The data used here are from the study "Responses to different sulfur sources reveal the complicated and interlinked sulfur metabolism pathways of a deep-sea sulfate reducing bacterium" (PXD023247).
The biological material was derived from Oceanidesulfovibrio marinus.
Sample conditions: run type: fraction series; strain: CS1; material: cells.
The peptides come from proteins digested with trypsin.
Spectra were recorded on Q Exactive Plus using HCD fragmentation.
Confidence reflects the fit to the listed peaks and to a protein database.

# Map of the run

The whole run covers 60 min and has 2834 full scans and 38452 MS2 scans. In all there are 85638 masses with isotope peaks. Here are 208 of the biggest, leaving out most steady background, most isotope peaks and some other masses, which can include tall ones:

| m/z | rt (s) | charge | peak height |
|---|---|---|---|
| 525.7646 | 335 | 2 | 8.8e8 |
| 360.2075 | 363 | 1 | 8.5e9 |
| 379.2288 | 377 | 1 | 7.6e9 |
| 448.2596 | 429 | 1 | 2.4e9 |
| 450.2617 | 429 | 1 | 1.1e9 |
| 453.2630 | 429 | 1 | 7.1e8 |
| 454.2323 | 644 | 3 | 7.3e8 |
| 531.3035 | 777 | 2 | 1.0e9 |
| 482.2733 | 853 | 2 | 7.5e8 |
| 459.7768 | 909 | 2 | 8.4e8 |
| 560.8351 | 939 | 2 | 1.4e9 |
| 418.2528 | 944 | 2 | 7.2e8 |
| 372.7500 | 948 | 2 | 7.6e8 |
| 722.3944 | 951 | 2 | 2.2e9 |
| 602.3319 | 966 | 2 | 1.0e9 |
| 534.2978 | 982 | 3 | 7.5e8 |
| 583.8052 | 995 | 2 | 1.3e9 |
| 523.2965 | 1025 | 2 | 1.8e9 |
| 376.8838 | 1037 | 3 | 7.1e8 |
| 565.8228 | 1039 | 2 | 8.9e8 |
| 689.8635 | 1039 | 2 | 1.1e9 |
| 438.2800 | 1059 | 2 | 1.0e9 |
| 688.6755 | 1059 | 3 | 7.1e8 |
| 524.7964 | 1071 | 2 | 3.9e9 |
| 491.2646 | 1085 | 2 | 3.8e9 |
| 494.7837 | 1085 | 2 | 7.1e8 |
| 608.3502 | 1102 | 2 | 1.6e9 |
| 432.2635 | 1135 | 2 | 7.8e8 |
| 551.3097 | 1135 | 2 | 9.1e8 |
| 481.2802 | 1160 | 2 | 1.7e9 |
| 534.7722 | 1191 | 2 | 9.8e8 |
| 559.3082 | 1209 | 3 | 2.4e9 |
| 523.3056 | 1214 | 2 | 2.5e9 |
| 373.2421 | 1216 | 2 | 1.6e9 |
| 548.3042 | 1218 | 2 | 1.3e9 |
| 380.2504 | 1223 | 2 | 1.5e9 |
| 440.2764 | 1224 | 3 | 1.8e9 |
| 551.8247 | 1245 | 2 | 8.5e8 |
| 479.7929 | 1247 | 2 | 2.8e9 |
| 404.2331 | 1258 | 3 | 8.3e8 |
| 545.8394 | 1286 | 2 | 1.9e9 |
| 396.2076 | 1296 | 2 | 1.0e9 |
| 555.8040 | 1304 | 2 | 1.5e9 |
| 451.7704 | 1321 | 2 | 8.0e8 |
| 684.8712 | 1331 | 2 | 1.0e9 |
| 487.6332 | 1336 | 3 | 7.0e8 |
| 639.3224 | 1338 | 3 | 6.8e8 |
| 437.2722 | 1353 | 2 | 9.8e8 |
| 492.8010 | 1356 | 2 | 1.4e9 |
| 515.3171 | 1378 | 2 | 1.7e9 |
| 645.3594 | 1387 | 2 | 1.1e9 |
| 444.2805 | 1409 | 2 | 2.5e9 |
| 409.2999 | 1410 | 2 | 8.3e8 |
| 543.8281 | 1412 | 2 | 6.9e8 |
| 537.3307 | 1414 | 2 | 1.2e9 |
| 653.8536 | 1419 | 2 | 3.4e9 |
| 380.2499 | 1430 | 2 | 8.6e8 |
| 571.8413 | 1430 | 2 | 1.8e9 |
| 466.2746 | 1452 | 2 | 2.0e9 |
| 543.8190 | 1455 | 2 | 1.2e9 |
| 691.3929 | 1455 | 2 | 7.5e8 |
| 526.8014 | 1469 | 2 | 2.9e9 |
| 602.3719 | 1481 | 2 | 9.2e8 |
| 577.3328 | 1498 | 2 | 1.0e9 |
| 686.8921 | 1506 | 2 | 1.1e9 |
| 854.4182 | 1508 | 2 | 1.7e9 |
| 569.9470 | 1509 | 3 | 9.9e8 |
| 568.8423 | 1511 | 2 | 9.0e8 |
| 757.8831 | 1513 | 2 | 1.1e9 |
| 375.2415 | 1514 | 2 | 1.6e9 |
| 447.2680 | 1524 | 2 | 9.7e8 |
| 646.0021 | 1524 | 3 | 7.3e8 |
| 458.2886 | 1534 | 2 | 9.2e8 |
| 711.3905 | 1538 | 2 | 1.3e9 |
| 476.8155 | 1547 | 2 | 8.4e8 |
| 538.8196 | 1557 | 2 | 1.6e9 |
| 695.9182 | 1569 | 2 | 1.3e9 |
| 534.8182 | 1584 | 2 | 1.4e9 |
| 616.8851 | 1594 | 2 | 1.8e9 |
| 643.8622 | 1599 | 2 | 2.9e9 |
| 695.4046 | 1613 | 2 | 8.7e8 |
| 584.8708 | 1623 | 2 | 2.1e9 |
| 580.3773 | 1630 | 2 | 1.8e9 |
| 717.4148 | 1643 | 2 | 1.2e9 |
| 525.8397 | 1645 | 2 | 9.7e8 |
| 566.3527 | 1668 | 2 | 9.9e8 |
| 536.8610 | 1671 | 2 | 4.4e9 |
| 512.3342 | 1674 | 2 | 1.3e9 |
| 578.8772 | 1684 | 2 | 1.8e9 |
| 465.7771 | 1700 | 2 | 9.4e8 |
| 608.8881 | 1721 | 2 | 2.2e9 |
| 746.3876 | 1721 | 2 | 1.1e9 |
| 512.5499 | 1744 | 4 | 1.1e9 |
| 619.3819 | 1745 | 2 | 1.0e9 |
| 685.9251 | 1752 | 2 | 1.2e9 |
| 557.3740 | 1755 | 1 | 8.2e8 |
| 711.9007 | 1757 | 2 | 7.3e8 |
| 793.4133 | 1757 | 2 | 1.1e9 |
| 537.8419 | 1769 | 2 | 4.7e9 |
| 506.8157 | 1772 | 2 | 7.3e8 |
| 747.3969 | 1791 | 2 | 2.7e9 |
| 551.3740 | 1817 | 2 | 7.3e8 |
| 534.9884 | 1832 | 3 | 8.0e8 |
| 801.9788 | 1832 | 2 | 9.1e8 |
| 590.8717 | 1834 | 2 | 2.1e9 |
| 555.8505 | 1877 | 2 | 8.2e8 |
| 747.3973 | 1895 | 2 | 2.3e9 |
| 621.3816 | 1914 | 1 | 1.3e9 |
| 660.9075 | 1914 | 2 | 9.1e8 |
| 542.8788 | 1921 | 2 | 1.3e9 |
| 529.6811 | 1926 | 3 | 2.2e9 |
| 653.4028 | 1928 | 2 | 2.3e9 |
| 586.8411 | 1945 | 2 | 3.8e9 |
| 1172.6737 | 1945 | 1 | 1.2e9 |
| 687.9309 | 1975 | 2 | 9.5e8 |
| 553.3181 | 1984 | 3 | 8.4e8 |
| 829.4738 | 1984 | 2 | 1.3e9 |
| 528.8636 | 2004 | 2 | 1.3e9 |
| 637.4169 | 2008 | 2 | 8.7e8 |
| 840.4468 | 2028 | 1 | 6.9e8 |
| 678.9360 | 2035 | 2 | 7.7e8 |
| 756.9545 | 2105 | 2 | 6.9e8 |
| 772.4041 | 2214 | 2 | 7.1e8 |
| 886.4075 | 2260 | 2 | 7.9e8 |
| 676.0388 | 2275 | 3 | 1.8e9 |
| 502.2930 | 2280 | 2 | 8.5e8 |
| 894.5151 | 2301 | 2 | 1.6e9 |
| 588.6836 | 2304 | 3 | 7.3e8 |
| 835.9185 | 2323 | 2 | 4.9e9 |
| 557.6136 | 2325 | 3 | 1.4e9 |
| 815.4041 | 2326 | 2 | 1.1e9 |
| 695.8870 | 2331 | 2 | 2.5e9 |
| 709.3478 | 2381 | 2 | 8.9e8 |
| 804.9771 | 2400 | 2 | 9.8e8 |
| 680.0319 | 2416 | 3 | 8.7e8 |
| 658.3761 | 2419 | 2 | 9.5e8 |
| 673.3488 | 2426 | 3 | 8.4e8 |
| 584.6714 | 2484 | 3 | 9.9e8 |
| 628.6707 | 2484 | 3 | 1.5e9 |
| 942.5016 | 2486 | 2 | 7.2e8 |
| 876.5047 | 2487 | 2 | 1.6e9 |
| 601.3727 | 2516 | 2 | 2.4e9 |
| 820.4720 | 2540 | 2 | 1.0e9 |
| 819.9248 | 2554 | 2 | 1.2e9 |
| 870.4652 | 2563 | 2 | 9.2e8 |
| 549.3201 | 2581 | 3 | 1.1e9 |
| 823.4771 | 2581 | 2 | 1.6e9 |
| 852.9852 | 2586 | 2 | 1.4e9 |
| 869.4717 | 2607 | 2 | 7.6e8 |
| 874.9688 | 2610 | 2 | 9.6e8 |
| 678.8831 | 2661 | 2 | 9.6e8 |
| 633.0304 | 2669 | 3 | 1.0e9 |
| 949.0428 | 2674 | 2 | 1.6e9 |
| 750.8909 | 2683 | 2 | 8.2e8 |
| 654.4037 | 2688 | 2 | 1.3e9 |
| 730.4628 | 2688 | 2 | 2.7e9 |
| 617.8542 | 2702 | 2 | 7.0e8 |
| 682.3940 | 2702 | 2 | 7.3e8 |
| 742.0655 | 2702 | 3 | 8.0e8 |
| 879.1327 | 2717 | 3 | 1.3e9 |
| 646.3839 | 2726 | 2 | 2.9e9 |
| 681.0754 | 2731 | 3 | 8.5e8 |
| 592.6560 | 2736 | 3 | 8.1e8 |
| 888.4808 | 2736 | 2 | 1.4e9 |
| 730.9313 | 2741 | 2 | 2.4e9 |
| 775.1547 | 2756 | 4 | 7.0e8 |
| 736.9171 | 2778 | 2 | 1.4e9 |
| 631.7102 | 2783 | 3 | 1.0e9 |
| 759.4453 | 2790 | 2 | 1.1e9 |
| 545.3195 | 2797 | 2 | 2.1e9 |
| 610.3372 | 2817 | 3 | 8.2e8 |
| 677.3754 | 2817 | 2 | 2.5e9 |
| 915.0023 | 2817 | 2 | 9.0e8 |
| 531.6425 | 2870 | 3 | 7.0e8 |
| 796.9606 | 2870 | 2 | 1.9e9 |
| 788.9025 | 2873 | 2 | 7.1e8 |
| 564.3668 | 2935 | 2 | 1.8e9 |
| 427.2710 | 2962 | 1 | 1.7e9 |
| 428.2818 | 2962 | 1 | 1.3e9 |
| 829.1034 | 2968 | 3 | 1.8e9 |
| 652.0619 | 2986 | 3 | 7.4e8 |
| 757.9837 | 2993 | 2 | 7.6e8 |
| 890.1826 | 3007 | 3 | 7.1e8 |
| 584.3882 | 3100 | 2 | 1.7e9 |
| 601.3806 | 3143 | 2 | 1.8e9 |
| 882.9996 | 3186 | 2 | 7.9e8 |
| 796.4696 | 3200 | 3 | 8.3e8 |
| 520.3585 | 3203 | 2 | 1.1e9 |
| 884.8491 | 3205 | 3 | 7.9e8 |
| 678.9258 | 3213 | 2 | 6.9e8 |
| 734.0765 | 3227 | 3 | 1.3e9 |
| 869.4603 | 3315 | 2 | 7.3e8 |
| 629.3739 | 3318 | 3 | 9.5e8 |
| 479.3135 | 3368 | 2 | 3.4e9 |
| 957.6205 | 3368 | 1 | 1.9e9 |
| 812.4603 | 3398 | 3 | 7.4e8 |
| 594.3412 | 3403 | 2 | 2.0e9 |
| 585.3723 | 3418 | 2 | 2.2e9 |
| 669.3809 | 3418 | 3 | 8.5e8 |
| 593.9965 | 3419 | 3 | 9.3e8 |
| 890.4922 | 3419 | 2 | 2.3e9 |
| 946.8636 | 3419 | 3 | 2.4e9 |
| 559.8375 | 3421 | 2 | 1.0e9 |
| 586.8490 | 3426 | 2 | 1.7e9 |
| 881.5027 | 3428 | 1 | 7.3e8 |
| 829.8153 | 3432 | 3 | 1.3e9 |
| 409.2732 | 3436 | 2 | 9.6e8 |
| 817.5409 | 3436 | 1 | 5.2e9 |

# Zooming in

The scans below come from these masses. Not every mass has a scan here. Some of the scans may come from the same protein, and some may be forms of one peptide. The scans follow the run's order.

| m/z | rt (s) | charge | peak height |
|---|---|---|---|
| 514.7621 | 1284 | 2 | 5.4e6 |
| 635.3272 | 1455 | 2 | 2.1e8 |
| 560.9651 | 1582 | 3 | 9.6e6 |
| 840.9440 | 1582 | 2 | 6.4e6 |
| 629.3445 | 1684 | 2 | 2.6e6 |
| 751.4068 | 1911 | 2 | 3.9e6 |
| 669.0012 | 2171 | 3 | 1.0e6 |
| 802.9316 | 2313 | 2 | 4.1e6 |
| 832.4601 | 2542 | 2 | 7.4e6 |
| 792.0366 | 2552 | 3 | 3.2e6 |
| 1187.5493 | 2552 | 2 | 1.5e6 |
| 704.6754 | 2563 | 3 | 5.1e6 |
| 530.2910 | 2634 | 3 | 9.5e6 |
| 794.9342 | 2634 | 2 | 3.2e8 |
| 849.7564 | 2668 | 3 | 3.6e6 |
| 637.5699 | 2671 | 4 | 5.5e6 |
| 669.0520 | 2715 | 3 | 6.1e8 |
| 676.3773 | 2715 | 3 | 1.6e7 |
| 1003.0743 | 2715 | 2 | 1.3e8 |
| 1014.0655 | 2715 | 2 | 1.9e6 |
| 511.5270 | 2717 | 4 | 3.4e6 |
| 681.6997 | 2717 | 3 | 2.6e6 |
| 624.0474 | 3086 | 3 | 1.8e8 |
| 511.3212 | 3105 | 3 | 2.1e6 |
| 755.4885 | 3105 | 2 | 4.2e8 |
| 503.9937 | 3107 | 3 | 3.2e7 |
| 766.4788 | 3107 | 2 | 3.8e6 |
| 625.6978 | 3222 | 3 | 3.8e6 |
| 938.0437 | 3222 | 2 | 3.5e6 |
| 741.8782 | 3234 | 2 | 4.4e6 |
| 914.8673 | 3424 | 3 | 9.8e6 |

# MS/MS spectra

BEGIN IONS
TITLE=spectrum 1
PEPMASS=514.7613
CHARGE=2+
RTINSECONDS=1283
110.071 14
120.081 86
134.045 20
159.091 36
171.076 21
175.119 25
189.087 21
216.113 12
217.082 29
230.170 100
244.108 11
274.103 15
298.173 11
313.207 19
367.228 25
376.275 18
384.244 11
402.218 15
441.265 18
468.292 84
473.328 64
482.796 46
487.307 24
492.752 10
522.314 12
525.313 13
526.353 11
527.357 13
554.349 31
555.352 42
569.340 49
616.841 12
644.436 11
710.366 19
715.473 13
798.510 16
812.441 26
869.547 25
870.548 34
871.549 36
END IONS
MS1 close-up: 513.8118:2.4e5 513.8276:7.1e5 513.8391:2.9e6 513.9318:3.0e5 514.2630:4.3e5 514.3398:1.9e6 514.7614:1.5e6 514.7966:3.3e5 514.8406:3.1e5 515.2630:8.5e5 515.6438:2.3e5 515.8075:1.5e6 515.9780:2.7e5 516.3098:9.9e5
Hits:
1. TDGWTPPVR	0.99
Assigned peaks: W immonium 159.091 | y1 175.119 | a2 189.087 | b2 217.082 | b3 274.103 | y4 468.292 | y5 569.340 | y7 812.441

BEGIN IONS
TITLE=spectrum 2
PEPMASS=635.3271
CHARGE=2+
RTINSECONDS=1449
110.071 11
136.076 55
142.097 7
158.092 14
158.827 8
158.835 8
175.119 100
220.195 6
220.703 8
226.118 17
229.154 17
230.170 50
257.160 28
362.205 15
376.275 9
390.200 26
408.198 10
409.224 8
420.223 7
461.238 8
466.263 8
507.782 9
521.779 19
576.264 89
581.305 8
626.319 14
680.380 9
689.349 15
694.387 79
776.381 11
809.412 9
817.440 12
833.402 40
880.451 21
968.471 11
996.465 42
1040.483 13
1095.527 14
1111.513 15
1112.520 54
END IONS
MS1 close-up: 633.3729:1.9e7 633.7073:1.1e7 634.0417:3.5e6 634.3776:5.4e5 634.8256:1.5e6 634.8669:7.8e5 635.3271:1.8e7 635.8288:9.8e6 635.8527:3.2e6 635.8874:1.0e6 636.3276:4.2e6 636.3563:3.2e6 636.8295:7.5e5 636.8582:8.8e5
Hits:
1. [TMT6plex]-C[Carbamidomethyl]ADISGYVR	0.99
Assigned peaks: Y immonium 136.076 | y1-NH3 158.092 | y1 175.119 | tag ion 230.170 | y2-NH3 257.160 | a1 362.205 | b1 390.200 | y3-NH3 420.223 | b2 461.238 | b3 576.264 | y5 581.305 | prec-H2O(2+) 626.319 | b4 689.349 | y6 694.387 | b5 776.381 | y7 809.412 | b6 833.402 | y8 880.451 | a7 968.471 | b7 996.465 | b8 1095.527

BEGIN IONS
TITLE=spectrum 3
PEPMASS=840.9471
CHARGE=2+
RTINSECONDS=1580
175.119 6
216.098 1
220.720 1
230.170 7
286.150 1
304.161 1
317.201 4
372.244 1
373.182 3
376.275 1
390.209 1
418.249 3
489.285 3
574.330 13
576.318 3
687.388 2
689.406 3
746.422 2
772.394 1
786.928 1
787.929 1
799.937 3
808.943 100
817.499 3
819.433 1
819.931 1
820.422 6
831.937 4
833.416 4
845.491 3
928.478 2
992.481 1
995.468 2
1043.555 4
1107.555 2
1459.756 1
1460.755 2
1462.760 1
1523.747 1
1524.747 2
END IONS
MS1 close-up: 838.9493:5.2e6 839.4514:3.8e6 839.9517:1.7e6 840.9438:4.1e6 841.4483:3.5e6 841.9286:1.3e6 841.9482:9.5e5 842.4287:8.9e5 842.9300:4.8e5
Hits:
1. [TMT6plex]-STASLGVM[Oxidation]DAISQR	0.99
Assigned peaks: y1 175.119 | tag ion 230.170 | y2-NH3 286.150 | b1 317.201 | y3-NH3 373.182 | y3 390.209 | b2 418.249 | b3 489.285 | y5 574.330 | b4 576.318 | b5 689.406 | b6 746.422 | y7-CH4SO 772.394 | prec-CH4SO(2+) 808.943 | a7 817.499 | prec-H2O(2+) 831.937 | b7 845.491 | y9-CH4SO 928.478 | y9 992.481 | b9-CH4SO 1043.555 | b9 1107.555

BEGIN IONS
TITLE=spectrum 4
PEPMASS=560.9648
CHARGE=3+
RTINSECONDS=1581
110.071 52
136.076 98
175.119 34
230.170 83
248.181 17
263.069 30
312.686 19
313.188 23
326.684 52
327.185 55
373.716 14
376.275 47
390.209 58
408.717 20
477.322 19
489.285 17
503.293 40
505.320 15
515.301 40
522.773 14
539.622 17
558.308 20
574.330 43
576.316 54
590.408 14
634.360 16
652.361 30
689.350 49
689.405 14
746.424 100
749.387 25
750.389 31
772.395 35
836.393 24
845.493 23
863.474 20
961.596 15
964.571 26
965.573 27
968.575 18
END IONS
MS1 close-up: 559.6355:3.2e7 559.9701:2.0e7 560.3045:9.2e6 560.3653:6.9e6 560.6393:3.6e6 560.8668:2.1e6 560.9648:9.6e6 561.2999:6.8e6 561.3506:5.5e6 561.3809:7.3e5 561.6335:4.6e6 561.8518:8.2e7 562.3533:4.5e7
The same neutral mass as scan 3, in a different charge state and at about the same time. The peaks in common include scan 3's b3, b4, b5, b6, b7, y1, y3 and y5.
Hits:
1. [TMT6plex]-STASLGVM[Oxidation]DAISQR	0.99
Assigned peaks: y1 175.119 | tag ion 230.170 | y3 390.209 | b3 489.285 | y4 503.293 | b4-H2O 558.308 | y5 574.330 | b4 576.316 | y6 689.350 | b5 689.405 | b6 746.424 | y7-CH4SO 772.395 | y7 836.393 | b7 845.493

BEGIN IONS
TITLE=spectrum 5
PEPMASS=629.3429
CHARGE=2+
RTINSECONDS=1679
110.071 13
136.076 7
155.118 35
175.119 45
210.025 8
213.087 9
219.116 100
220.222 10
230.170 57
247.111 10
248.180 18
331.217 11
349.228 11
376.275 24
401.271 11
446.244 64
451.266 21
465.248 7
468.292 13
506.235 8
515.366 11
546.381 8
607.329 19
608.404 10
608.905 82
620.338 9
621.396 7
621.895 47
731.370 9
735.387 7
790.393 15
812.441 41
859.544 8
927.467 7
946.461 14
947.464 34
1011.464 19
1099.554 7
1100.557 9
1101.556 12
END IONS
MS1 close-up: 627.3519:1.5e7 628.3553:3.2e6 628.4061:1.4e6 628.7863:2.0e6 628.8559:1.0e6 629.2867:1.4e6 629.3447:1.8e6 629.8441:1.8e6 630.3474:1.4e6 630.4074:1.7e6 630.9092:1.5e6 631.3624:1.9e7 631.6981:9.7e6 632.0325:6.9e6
Compared with scan 1, the neutral mass is about 229.16 Da heavier. The peaks in common include scan 1's y1, y4 and y7. Shifted by that mass: that scan's b2 to 446.244.
Hits:
1. [TMT6plex]-TDGWTPPVR	0.99
Assigned peaks: y1 175.119 | tag ion 230.170 | b1 331.217 | b2 446.244 | y4-NH3 451.266 | y4 468.292 | prec-H2O(2+) 620.338 | b5 790.393 | y7 812.441 | y8 927.467

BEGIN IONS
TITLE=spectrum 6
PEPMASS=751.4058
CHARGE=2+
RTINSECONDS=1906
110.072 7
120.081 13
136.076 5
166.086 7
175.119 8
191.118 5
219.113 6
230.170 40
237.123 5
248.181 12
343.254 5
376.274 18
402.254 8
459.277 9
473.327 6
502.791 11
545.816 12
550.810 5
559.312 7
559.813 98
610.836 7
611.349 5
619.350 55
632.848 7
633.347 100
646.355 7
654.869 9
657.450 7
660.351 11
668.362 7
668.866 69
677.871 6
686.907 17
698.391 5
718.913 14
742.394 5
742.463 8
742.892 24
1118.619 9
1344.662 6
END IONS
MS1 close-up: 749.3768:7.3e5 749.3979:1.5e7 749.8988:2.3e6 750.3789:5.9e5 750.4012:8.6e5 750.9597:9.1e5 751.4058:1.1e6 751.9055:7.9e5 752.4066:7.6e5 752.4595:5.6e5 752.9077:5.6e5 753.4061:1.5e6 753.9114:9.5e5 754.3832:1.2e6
Hits:
1. [TMT6plex]-K[TMT6plex]SENSNFAF	0.98
Assigned peaks: F immonium 120.081 | y1 166.086 | y2-H2O 219.113 | tag ion 230.170 | y2 237.123 | b4(2+) 459.277 | b5(2+) 502.791 | b6-H2O(2+) 550.810 | b6(2+) 559.813 | b7(2+) 633.347 | b8-NH3(2+) 660.351 | b8(2+) 668.866 | prec-H2O(2+) 742.394 | prec-NH3(2+) 742.892 | b6 1118.619

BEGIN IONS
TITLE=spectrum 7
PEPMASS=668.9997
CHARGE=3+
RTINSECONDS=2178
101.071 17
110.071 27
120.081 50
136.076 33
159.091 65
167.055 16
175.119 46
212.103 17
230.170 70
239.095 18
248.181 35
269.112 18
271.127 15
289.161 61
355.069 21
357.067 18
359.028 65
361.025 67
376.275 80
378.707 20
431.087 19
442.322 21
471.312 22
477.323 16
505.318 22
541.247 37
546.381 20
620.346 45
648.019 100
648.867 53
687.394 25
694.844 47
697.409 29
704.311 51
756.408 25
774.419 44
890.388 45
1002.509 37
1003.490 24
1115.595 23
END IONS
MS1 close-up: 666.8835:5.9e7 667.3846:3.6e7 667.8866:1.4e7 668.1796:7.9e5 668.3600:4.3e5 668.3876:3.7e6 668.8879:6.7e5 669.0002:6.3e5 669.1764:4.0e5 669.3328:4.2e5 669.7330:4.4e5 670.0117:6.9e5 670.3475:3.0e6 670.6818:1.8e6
Hits:
1. [TMT6plex]-QLSESPMLWYHN[Deamidated]NR	0.95
Assigned peaks: Q immonium 101.071 | H immonium 110.071 | Y immonium 136.076 | W immonium 159.091 | y1 175.119 | tag ion 230.170 | y4(2+) 271.127 | y2 289.161 | b2 471.312 | y4 541.247 | b4 687.394 | y5 704.311 | b5-H2O 756.408 | b5 774.419 | y6 890.388 | b7 1002.509 | b8 1115.595

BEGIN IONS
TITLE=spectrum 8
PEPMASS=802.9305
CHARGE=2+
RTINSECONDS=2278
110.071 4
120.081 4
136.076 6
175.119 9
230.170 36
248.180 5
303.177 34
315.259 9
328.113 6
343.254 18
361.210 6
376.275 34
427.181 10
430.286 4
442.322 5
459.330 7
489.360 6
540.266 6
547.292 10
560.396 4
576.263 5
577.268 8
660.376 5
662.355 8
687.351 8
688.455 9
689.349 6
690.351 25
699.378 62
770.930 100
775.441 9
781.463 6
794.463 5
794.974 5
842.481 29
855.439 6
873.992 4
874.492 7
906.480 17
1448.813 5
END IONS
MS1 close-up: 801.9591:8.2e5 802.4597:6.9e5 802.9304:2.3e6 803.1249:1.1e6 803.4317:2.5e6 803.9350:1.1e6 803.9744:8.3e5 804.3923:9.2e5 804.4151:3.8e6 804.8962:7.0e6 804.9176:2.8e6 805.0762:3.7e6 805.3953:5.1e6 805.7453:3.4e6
Hits:
1. [TMT6plex]-ISM[Oxidation]LTDPALDAGR	0.90
Assigned peaks: y1 175.119 | tag ion 230.170 | y3 303.177 | a1 315.259 | b1 343.254 | b2 430.286 | y7 699.378 | prec-CH4SO(2+) 770.930 | b6-CH4SO 842.481 | b6 906.480

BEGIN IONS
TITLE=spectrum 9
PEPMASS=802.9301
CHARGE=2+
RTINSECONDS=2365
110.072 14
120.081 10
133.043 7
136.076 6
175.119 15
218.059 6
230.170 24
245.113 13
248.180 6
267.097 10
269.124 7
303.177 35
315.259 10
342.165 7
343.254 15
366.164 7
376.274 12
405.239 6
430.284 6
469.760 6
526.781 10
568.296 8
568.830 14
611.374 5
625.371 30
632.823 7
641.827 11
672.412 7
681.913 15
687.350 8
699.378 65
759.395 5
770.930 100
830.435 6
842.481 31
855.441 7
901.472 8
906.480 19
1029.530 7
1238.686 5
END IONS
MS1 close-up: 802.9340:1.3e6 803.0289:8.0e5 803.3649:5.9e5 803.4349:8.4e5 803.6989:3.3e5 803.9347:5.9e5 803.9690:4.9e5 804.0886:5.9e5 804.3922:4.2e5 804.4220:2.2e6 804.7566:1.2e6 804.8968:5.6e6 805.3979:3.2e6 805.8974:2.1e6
Same precursor as scan 8. Recurring here: scan 8's b1, b2, b6, y1, y3 and y7.
Hits:
1. [TMT6plex]-ISM[Oxidation]LTDPALDAGR	0.90
Assigned peaks: y1 175.119 | tag ion 230.170 | y3 303.177 | a1 315.259 | b1 343.254 | b2 430.284 | y7 699.378 | prec-CH4SO(2+) 770.930 | b6-CH4SO 842.481 | b6 906.480 | b10-CH4SO 1238.686

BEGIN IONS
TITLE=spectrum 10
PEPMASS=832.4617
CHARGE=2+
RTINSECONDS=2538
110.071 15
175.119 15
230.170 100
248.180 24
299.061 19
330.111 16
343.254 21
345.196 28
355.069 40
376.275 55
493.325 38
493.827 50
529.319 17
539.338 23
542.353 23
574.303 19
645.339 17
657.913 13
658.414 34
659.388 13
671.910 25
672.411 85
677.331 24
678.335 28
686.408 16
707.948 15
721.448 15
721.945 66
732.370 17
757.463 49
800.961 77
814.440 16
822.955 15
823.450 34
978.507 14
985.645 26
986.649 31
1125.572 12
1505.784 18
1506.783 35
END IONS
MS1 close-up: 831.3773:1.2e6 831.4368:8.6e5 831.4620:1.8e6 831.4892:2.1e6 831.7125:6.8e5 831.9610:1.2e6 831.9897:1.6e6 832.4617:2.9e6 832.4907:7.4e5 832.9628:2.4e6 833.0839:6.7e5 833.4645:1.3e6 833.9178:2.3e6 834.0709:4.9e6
Hits:
1. [TMT6plex]-DTQASVFFYK[TMT6plex]	0.99
Assigned peaks: tag ion 230.170 | b1 345.196 | y1 376.275 | y2 539.338 | b3 574.303 | b4 645.339 | y3 686.408 | b5 732.370 | prec-H2O(2+) 823.450 | b7 978.507 | b8 1125.572

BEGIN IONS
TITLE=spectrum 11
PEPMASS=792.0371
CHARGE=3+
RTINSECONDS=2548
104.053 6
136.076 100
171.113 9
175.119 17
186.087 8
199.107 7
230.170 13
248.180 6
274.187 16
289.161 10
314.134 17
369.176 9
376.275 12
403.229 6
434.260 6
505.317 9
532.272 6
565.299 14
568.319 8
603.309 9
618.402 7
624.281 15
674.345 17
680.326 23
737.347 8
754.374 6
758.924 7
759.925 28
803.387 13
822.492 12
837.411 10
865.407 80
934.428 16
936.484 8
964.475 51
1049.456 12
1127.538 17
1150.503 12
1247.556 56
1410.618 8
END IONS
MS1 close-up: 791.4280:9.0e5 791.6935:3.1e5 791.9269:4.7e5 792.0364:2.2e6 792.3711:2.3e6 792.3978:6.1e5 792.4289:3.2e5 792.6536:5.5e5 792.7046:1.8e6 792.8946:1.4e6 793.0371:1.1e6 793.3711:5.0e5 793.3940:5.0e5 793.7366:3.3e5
Hits:
1. [TMT6plex]-FGMDGQVYPTDMEAAEEVR	0.99
Assigned peaks: M immonium 104.053 | Y immonium 136.076 | int(PT-CO) 171.113 | y1 175.119 | int(GQ) 186.087 | int(PT) 199.107 | tag ion 230.170 | y2 274.187 | int(PTD) 314.134 | y3 403.229 | b2 434.260 | y4 532.272 | b3 565.299 | y5 603.309 | y11(2+) 624.281 | y6 674.345 | b4 680.326 | b5 737.347 | y7 803.387 | a6 837.411 | b6 865.407 | y8 934.428 | a7 936.484 | b7 964.475 | y9 1049.456 | b8 1127.538 | y10 1150.503 | y11 1247.556 | y12 1410.618

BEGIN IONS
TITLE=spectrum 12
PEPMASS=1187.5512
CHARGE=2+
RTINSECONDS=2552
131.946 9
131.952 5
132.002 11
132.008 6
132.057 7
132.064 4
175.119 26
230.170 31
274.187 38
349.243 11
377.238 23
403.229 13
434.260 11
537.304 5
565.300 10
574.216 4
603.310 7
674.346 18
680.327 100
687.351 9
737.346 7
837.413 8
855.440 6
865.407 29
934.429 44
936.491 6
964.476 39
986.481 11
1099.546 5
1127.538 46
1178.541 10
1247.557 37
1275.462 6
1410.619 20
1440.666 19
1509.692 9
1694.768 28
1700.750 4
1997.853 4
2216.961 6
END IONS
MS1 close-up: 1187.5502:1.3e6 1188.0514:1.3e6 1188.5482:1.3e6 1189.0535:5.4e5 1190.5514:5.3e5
Same neutral mass as scan 11, at another charge and at about the same time. Shared peaks include scan 11's y1, y2, y3, y5, y6, y8, y11 and y12.
Hits:
1. [TMT6plex]-FGMDGQVYPTDMEAAEEVR	0.99
Assigned peaks: y1 175.119 | tag ion 230.170 | y2 274.187 | a1 349.243 | b1 377.238 | y3 403.229 | b2 434.260 | a3 537.304 | b3 565.300 | int(PTDME) 574.216 | y5 603.310 | y6 674.346 | b4 680.327 | b5 737.346 | a6 837.413 | b6 865.407 | y8 934.429 | b7 964.476 | a8 1099.546 | b8 1127.538 | prec-H2O(2+) 1178.541 | y11 1247.557 | y12 1410.619 | b11 1440.666 | y13 1509.692 | y15 1694.768 | b13 1700.750 | y18 1997.853

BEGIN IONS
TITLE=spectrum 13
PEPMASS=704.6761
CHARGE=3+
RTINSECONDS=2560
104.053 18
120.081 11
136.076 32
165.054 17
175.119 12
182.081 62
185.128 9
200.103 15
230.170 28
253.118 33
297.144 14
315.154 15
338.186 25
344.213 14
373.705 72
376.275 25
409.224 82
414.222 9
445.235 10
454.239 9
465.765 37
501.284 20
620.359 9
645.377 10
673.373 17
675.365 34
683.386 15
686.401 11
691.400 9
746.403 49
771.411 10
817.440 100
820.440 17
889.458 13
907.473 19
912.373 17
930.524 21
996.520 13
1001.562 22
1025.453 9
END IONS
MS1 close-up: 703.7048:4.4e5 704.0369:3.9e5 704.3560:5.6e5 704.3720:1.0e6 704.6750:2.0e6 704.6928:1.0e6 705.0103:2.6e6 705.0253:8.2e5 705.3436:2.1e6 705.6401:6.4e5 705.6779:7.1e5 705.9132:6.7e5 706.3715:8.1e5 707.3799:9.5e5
Hits:
1. [TMT6plex]-NPYAAALAVDGEDGGTGAAY	0.90
Assigned peaks: Y immonium 136.076 | y1 182.081 | int(GAA) 200.103 | tag ion 230.170 | y2 253.118 | b1 344.213 | b4 675.365 | b5 746.403 | b6 817.440 | b7 930.524 | b8 1001.562

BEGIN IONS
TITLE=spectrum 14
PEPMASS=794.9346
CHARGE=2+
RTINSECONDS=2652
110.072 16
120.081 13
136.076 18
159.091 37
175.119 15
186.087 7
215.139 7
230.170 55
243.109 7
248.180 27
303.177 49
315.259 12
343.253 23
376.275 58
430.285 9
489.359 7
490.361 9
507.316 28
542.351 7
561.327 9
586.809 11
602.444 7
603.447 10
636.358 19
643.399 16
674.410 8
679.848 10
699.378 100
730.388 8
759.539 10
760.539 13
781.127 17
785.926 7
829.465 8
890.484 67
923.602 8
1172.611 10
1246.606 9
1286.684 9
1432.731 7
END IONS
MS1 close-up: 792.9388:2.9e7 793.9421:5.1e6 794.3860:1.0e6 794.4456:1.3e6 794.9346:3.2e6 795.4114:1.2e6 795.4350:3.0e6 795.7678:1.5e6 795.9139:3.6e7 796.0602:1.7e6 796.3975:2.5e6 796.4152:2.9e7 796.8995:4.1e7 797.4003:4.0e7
Compared with scan 9, the neutral mass is about 15.99 Da lighter. The peaks in common include that scan's b1, b2, y1, y3 and y7. Shifted by that mass: that scan's b6 to 890.484.
Hits:
1. [TMT6plex]-ISMLTDPALDAGR	0.99
Assigned peaks: y1 175.119 | int(LT) 215.139 | tag ion 230.170 | y3 303.177 | a1 315.259 | b1 343.253 | b2 430.285 | b3 561.327 | b4 674.410 | y7 699.378 | prec-H2O(2+) 785.926 | b6 890.484 | y12 1246.606 | b10 1286.684

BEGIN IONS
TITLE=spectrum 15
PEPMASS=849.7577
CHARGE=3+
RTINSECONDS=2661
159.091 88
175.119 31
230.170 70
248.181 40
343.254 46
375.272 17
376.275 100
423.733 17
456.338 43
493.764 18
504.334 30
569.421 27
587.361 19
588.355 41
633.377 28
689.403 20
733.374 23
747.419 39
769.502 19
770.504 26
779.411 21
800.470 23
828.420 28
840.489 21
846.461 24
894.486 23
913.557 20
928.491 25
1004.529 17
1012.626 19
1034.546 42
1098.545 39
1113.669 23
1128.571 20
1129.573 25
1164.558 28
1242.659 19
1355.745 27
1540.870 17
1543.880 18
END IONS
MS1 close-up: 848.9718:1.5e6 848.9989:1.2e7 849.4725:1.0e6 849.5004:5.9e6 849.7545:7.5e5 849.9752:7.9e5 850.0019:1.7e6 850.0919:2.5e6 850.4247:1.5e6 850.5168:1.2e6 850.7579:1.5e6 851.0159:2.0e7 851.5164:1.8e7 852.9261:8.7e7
Hits:
1. [TMT6plex]-AVEM[Oxidation]GLGTC[Carbamidomethyl]WVGM[Oxidation]FNEQK[TMT6plex]	0.99
Assigned peaks: W immonium 159.091 | tag ion 230.170 | y1 376.275 | y2 504.334 | y3 633.377 | b5 733.374 | y4 747.419 | prec-CH4SO(3+) 828.420 | b6 846.461 | y5 894.486 | b8 1004.529 | y7-CH4SO 1034.546 | y7 1098.545 | b9 1164.558

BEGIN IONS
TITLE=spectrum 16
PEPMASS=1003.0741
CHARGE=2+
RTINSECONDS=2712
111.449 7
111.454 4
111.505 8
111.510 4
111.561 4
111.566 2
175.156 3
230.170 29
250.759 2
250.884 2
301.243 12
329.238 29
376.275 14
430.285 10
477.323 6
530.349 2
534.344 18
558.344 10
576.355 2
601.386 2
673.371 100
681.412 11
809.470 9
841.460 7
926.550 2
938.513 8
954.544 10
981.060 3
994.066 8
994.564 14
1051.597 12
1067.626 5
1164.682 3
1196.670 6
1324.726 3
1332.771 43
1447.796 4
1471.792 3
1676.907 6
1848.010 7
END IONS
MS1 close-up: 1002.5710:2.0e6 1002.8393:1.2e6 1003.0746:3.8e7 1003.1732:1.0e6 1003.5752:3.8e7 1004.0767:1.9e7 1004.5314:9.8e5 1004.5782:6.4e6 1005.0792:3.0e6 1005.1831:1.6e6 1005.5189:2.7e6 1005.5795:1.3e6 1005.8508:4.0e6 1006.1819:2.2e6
Hits:
1. [TMT6plex]-VTQDPAILEQFGTK[TMT6plex]	0.99
Assigned peaks: tag ion 230.170 | a1 301.243 | b1 329.238 | y1 376.275 | b2 430.285 | y2 477.323 | a3 530.349 | y3 534.344 | b3 558.344 | b4 673.371 | y4 681.412 | y5 809.470 | b6 841.460 | a7 926.550 | y6 938.513 | b7 954.544 | prec-H2O(2+) 994.066 | prec-NH3(2+) 994.564 | y7 1051.597 | b8 1067.626 | y8 1164.682 | b9 1196.670 | b10 1324.726 | y10 1332.771 | y11 1447.796 | b11 1471.792 | y13 1676.907

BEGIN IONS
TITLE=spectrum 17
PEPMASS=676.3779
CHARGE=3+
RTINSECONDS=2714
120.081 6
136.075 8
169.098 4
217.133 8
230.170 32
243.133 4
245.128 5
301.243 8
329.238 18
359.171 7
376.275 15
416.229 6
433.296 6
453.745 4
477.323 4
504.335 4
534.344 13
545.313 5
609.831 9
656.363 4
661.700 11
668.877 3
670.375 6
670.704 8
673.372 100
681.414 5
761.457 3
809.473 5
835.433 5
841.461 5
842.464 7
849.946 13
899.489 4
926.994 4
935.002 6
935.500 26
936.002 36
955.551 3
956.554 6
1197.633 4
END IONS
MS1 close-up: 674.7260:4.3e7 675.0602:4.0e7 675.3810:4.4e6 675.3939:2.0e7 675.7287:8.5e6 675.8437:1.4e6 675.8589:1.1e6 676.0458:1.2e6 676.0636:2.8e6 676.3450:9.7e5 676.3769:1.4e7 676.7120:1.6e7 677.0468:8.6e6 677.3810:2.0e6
Against scan 16, this peptide measures about 21.98 Da heavier. Recurring here: scan 16's b1, b4, b6, y1, y2, y3, y4 and y5.
Hits:
1. [TMT6plex]-VTQDPAILEQFGTK[TMT6plex], carrying a sodium ion in place of a proton (+21.982 Da) at an undetermined site	0.90
Assigned peaks: F immonium 120.081 | int(PA) 169.098 | tag ion 230.170 | a1 301.243 | b1 329.238 | y1 376.275 | y2 477.323 | y3 534.344 | y10-H2O(2+) 668.877 | prec-H2O(3+) 670.375 | prec-NH3(3+) 670.704 | b4 673.372 | y4 681.414 | y5 809.473 | b6 841.461 | y13(2+) 849.946

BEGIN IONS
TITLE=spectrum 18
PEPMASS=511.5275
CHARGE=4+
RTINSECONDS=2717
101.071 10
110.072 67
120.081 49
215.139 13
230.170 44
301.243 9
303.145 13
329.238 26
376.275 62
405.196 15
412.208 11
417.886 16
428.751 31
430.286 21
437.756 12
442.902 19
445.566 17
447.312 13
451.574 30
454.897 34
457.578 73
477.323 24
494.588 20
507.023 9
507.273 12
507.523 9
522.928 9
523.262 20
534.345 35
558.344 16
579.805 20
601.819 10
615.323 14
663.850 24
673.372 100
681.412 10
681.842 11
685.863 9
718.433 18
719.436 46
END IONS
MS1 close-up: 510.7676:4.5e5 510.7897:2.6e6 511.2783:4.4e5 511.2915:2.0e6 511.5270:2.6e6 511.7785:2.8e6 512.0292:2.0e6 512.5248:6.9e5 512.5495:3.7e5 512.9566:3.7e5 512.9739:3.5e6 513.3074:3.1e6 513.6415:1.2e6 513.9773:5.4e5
Compared with scan 16, this peptide measures about 37.95 Da heavier. Shared peaks include that scan's b1, b2, b3, b4, y1, y2, y3 and y4.
Hits:
1. [TMT6plex]-VTQDPAILEQFGTK[TMT6plex], carrying a calcium ion in place of two protons (+37.947 Da) at an undetermined site	0.90
Assigned peaks: Q immonium 101.071 | F immonium 120.081 | tag ion 230.170 | a1 301.243 | b1 329.238 | y1 376.275 | b2 430.286 | y2 477.323 | prec-H2O(4+) 507.023 | prec-NH3(4+) 507.273 | prec-NH3(4+)+i 507.523 | y3 534.345 | b3 558.344 | y8(2+) 601.819 | b4 673.372 | y4 681.412 | y10(2+) 685.863

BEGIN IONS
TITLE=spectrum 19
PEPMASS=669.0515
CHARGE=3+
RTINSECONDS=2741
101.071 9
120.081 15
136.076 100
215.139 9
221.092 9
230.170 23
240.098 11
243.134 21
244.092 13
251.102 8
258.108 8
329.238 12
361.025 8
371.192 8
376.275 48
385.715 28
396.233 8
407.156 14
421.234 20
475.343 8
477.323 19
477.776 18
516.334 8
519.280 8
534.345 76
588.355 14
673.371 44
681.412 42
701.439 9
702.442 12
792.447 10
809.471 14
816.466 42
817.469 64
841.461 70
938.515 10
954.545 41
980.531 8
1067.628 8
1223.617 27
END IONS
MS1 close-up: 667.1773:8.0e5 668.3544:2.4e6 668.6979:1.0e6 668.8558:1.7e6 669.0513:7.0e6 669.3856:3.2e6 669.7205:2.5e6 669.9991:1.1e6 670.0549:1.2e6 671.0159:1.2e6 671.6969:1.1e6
The same neutral mass as scan 16, at another charge and at about the same time. Recurring here: that scan's b7, b8, y1, y2, y3, y4, y5 and y6.
Hits:
1. [TMT6plex]-VTQDPAILEQFGTK[TMT6plex]	0.99
Assigned peaks: Q immonium 101.071 | F immonium 120.081 | int(LE-CO) 215.139 | tag ion 230.170 | int(EQ-H2O) 240.098 | int(LE) 243.134 | int(QD) 244.092 | int(EQ) 258.108 | b1 329.238 | int(LEQ) 371.192 | y1 376.275 | y5-H2O(2+) 396.233 | y2 477.323 | y3-H2O 516.334 | y3 534.345 | b4 673.371 | y4 681.412 | y5-NH3 792.447 | y5 809.471 | b6 841.461 | y6 938.515 | b7 954.545 | b8 1067.628

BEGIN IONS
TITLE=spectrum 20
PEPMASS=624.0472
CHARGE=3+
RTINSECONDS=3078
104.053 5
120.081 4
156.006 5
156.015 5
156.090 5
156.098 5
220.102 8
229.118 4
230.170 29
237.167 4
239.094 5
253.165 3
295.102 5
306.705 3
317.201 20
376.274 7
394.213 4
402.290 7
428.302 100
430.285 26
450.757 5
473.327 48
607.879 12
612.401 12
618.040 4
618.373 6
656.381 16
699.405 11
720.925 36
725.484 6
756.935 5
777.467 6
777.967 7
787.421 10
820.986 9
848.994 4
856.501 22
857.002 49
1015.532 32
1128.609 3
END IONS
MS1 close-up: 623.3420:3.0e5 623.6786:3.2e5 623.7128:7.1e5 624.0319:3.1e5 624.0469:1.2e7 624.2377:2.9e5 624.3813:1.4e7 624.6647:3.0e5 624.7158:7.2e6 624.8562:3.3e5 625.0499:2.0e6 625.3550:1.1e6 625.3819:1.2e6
Hits: none found

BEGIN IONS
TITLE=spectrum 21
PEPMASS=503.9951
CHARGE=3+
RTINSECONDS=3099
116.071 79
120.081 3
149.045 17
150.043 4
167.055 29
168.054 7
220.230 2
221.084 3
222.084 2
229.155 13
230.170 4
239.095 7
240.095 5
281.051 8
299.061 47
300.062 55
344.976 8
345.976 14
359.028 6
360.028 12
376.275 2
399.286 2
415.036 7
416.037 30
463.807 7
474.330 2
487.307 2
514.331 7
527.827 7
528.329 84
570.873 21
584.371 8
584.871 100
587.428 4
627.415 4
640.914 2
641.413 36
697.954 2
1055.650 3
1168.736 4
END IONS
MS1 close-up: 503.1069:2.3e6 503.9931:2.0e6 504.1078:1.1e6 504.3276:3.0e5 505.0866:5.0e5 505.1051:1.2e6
Hits:
1. [TMT6plex]-K[TMT6plex]PLEEIILP	0.99
Assigned peaks: y1 116.071 | y2 229.155 | tag ion 230.170 | b3(2+) 399.286 | b4(2+) 463.807 | b5(2+) 528.329 | y5 584.371 | b6(2+) 584.871 | b1 587.428 | b7(2+) 641.413 | b8(2+) 697.954 | b5 1055.650 | b6 1168.736

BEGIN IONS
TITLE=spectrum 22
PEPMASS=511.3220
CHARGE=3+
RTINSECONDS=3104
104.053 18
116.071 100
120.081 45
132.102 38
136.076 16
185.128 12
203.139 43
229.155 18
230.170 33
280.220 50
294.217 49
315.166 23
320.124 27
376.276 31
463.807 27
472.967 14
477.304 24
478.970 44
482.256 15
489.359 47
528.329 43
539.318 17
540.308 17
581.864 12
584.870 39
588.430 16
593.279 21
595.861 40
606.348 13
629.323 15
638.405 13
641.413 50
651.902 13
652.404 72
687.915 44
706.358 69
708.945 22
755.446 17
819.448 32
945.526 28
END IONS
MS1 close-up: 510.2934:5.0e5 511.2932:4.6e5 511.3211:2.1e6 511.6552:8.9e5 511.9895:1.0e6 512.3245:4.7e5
Against scan 21, the neutral mass is about 21.98 Da heavier. The peaks in common include that scan's b4(2+), y1 and y2. Shifted by that mass, divided by the ion's charge: scan 21's b5(2+) to 539.318, b6(2+) to 595.861, b7(2+) to 652.404, b8(2+) to 708.945, y5 to 606.348.
Hits:
1. [TMT6plex]-K[TMT6plex]PLEEIILP, carrying a sodium ion in place of a proton (+21.982 Da) at an undetermined site	0.90
Assigned peaks: y1 116.071 | y2 229.155 | tag ion 230.170 | b1(2+) 294.217 | b4(2+) 463.807 | b5(2+) 539.318 | b6(2+) 595.861 | y5 606.348 | b7(2+) 652.404 | b8(2+) 708.945 | y8 945.526

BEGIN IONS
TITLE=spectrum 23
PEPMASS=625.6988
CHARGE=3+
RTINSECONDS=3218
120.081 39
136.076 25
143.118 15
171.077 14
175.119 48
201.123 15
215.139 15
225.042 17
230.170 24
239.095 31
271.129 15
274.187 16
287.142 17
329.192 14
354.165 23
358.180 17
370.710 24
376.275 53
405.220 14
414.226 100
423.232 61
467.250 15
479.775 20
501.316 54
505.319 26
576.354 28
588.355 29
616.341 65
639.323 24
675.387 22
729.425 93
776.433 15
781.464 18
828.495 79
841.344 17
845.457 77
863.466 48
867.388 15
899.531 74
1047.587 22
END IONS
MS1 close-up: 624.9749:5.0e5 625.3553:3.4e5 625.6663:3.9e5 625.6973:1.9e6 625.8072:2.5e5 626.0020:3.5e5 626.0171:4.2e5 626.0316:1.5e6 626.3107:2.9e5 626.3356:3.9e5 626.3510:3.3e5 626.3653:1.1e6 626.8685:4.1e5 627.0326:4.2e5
Hits:
1. [TMT6plex]-ISASSTSLAVLN[Deamidated]NLVR	0.85
2. [TMT6plex]-ISASSTSLAVLNN[Deamidated]LVR	0.15
Assigned peaks for the leading candidate: y1 175.119 | int(SL) 201.123 | tag ion 230.170 | y2 274.187 | b4 588.355 | y5 616.341 | b5 675.387 | y6 729.425 | b6 776.433 | y7 828.495 | b7-H2O 845.457 | b7 863.466 | y8 899.531 | b9 1047.587

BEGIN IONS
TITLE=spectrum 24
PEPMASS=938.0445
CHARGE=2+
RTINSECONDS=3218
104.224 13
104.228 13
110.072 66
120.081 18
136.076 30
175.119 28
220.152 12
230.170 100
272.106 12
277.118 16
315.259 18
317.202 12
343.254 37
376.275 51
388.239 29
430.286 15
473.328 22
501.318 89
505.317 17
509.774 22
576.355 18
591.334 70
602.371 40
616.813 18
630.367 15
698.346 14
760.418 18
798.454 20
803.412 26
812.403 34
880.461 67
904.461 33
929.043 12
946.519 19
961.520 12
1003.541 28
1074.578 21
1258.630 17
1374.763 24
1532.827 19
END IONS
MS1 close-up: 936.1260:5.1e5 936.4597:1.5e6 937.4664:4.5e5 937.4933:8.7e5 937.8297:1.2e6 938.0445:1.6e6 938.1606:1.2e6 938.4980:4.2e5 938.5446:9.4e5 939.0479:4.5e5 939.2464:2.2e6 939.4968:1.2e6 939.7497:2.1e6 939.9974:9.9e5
Hits:
1. [TMT6plex]-ISASSTSLAVLN[Deamidated]NLVR	0.45
2. [TMT6plex]-ISASSTSLAVLNN[Deamidated]LVR	0.10
Assigned peaks for the leading candidate: y1 175.119 | tag ion 230.170 | a1 315.259 | b1 343.254 | b2 430.286 | a3 473.328 | b3 501.318 | prec-H2O(2+) 929.043 | b12 1374.763 | y15 1532.827

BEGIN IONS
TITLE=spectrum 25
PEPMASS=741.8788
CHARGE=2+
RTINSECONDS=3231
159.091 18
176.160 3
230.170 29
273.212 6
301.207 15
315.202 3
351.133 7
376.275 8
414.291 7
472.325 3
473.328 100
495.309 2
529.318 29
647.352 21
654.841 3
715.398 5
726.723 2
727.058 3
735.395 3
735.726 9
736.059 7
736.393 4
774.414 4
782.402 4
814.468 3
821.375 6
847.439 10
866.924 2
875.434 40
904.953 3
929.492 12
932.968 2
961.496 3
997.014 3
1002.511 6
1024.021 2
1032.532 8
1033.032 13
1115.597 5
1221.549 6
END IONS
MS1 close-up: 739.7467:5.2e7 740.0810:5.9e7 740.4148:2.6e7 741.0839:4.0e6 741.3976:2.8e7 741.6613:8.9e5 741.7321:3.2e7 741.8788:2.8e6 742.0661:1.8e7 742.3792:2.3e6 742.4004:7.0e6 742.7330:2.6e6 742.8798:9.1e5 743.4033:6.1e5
Relative to scan 7, this peptide measures about 522.23 Da lighter. Shared peaks include that scan's b5, b7 and b8.
Hits:
1. [TMT6plex]-QLSESPMLWY	0.50
Assigned peaks: W immonium 159.091 | tag ion 230.170 | b5 774.414 | b7 1002.511 | b8 1115.597

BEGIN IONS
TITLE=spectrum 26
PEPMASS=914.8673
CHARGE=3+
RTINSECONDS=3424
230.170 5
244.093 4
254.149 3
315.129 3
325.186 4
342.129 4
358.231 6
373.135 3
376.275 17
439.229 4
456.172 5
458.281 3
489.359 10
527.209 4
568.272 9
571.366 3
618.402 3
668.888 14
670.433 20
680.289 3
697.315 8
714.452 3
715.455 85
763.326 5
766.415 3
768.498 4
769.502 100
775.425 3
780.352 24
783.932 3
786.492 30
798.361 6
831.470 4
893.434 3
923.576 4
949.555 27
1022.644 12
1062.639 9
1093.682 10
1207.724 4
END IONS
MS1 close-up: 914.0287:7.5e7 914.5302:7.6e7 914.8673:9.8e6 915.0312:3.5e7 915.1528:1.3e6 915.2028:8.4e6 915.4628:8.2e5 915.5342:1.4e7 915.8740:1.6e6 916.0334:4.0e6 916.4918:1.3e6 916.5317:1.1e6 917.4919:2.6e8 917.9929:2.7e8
Hits:
1. [TMT6plex]-LDLVVPGVANEETLLYAPEIK[TMT6plex] isolated at M+1	0.99
Assigned peaks: tag ion 230.170 | int(NE) 244.093 | int(VPG) 254.149 | int(ANE) 315.129 | int(PGVA) 325.186 | y4(2+) 358.231 | int(NEE) 373.135 | y1 376.275 | int(PGVAN) 439.229 | b2 458.281 | y2 489.359 | int(PGVANE) 568.272 | b3 571.366 | y3 618.402 | b4 670.433 | y4 715.455 | b5 769.502 | y5 786.492 | b7 923.576 | y6 949.555 | b8 1022.644 | y7 1062.639 | b9 1093.682 | b10 1207.724

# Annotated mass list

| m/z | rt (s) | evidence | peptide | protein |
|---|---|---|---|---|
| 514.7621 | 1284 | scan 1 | TDGWTPPVR | glutamate synthase (NADPH) (A0A6P1ZLD3) |
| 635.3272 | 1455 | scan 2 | [TMT6plex]-C[Carbamidomethyl]ADISGYVR | Nitroreductase domain-containing protein (A0A6P1ZDI9) |
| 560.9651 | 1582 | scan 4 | [TMT6plex]-STASLGVM[Oxidation]DAISQR | Nitroreductase domain-containing protein (A0A6P1ZDI9) |
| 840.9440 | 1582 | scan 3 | [TMT6plex]-STASLGVM[Oxidation]DAISQR | Nitroreductase domain-containing protein (A0A6P1ZDI9) |
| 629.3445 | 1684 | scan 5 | [TMT6plex]-TDGWTPPVR | glutamate synthase (NADPH) (A0A6P1ZLD3) |
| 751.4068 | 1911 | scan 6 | [TMT6plex]-K[TMT6plex]SENSNFAF | FAD-dependent oxidoreductase (A0ABX6NJ63) |
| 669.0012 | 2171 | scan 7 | [TMT6plex]-QLSESPMLWYHN[Deamidated]NR | glutamate synthase (NADPH) (A0A6P1ZLD3) |
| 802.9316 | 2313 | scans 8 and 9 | [TMT6plex]-ISM[Oxidation]LTDPALDAGR | glutamate synthase (NADPH) (A0A6P1ZLD3) |
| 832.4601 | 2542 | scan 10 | [TMT6plex]-DTQASVFFYK[TMT6plex] | Nitroreductase domain-containing protein (A0A6P1ZDI9) |
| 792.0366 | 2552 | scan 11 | [TMT6plex]-FGMDGQVYPTDMEAAEEVR | FAD-dependent oxidoreductase (A0ABX6NJ63) |
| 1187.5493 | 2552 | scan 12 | [TMT6plex]-FGMDGQVYPTDMEAAEEVR | FAD-dependent oxidoreductase (A0ABX6NJ63) |
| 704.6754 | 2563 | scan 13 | [TMT6plex]-NPYAAALAVDGEDGGTGAAY | glutamate synthase (NADPH) (A0A6P1ZLD3) |
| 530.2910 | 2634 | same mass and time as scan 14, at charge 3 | [TMT6plex]-ISMLTDPALDAGR | glutamate synthase (NADPH) (A0A6P1ZLD3) |
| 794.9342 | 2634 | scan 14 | [TMT6plex]-ISMLTDPALDAGR | glutamate synthase (NADPH) (A0A6P1ZLD3) |
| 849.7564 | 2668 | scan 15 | [TMT6plex]-AVEM[Oxidation]GLGTC[Carbamidomethyl]WVGM[Oxidation]FNEQK[TMT6plex] | Nitroreductase domain-containing protein (A0A6P1ZDI9) |
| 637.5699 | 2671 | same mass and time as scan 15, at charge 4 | [TMT6plex]-AVEM[Oxidation]GLGTC[Carbamidomethyl]WVGM[Oxidation]FNEQK[TMT6plex] | Nitroreductase domain-containing protein (A0A6P1ZDI9) |
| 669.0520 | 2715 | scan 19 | [TMT6plex]-VTQDPAILEQFGTK[TMT6plex] | Nitroreductase domain-containing protein (A0A6P1ZDI9) |
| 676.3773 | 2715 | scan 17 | [TMT6plex]-VTQDPAILEQFGTK[TMT6plex] with a sodium ion in place of a proton (+21.982 Da); the site is not settled | Nitroreductase domain-containing protein (A0A6P1ZDI9) |
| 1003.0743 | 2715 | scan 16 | [TMT6plex]-VTQDPAILEQFGTK[TMT6plex] | Nitroreductase domain-containing protein (A0A6P1ZDI9) |
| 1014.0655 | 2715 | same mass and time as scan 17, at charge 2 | [TMT6plex]-VTQDPAILEQFGTK[TMT6plex] with a sodium ion in place of a proton (+21.982 Da); the site is not settled | Nitroreductase domain-containing protein (A0A6P1ZDI9) |
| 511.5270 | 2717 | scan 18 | [TMT6plex]-VTQDPAILEQFGTK[TMT6plex], carrying a calcium ion in place of two protons (+37.947 Da) at an undetermined site | Nitroreductase domain-containing protein (A0A6P1ZDI9) |
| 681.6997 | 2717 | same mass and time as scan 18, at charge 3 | [TMT6plex]-VTQDPAILEQFGTK[TMT6plex] plus a calcium ion in place of two protons (+37.947 Da), site not determined | Nitroreductase domain-containing protein (A0A6P1ZDI9) |
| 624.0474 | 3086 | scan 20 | unknown | - |
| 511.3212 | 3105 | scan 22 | [TMT6plex]-K[TMT6plex]PLEEIILP, carrying a sodium ion in place of a proton (+21.982 Da) at an undetermined site | Nitroreductase domain-containing protein (A0A6P1ZDI9) |
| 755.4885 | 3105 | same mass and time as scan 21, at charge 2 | [TMT6plex]-K[TMT6plex]PLEEIILP | Nitroreductase domain-containing protein (A0A6P1ZDI9) |
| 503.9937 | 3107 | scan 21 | [TMT6plex]-K[TMT6plex]PLEEIILP | Nitroreductase domain-containing protein (A0A6P1ZDI9) |
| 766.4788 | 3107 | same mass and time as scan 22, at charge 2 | [TMT6plex]-K[TMT6plex]PLEEIILP + a sodium ion in place of a proton (+21.982 Da) (site open) | Nitroreductase domain-containing protein (A0A6P1ZDI9) |
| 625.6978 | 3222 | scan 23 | [TMT6plex]-ISASSTSLAVLN[Deamidated]NLVR (site uncertain) | glutamate synthase (NADPH) (A0A6P1ZLD3) |
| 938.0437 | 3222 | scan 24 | [TMT6plex]-ISASSTSLAVLN[Deamidated]NLVR (only a guess) | glutamate synthase (NADPH) (A0A6P1ZLD3), if the peptide is right |
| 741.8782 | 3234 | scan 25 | [TMT6plex]-QLSESPMLWY (uncertain) | glutamate synthase (NADPH) (A0A6P1ZLD3), if the peptide is right |
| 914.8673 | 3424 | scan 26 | [TMT6plex]-LDLVVPGVANEETLLYAPEIK[TMT6plex] isolated at M+1 | FAD-dependent oxidoreductase (A0ABX6NJ63) |

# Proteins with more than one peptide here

- Scans 1, 5, 7, 8, 9, 13, 14 and 23: 5 peptides of glutamate synthase (NADPH) (DQK91_01380, A0A6P1ZLD3). These scans cover residues 102-115, 142-154, 178-186 and 348-383 of its 545 residues. Scans 24 and 25 may belong here too.
- Scans 2, 3, 4, 10, 15, 16, 17, 18, 19, 21 and 22: 6 peptides of Nitroreductase domain-containing protein (DQK91_16410, A0A6P1ZDI9). These scans cover residues 2-15, 54-67, 86-104, 151-168 and 201-209 of its 209 residues.
- Scans 6, 11, 12 and 26: 3 peptides of FAD-dependent oxidoreductase (E8L03_18010, A0ABX6NJ63). These scans cover residues 114-132, 299-307 and 394-414 of its 468 residues.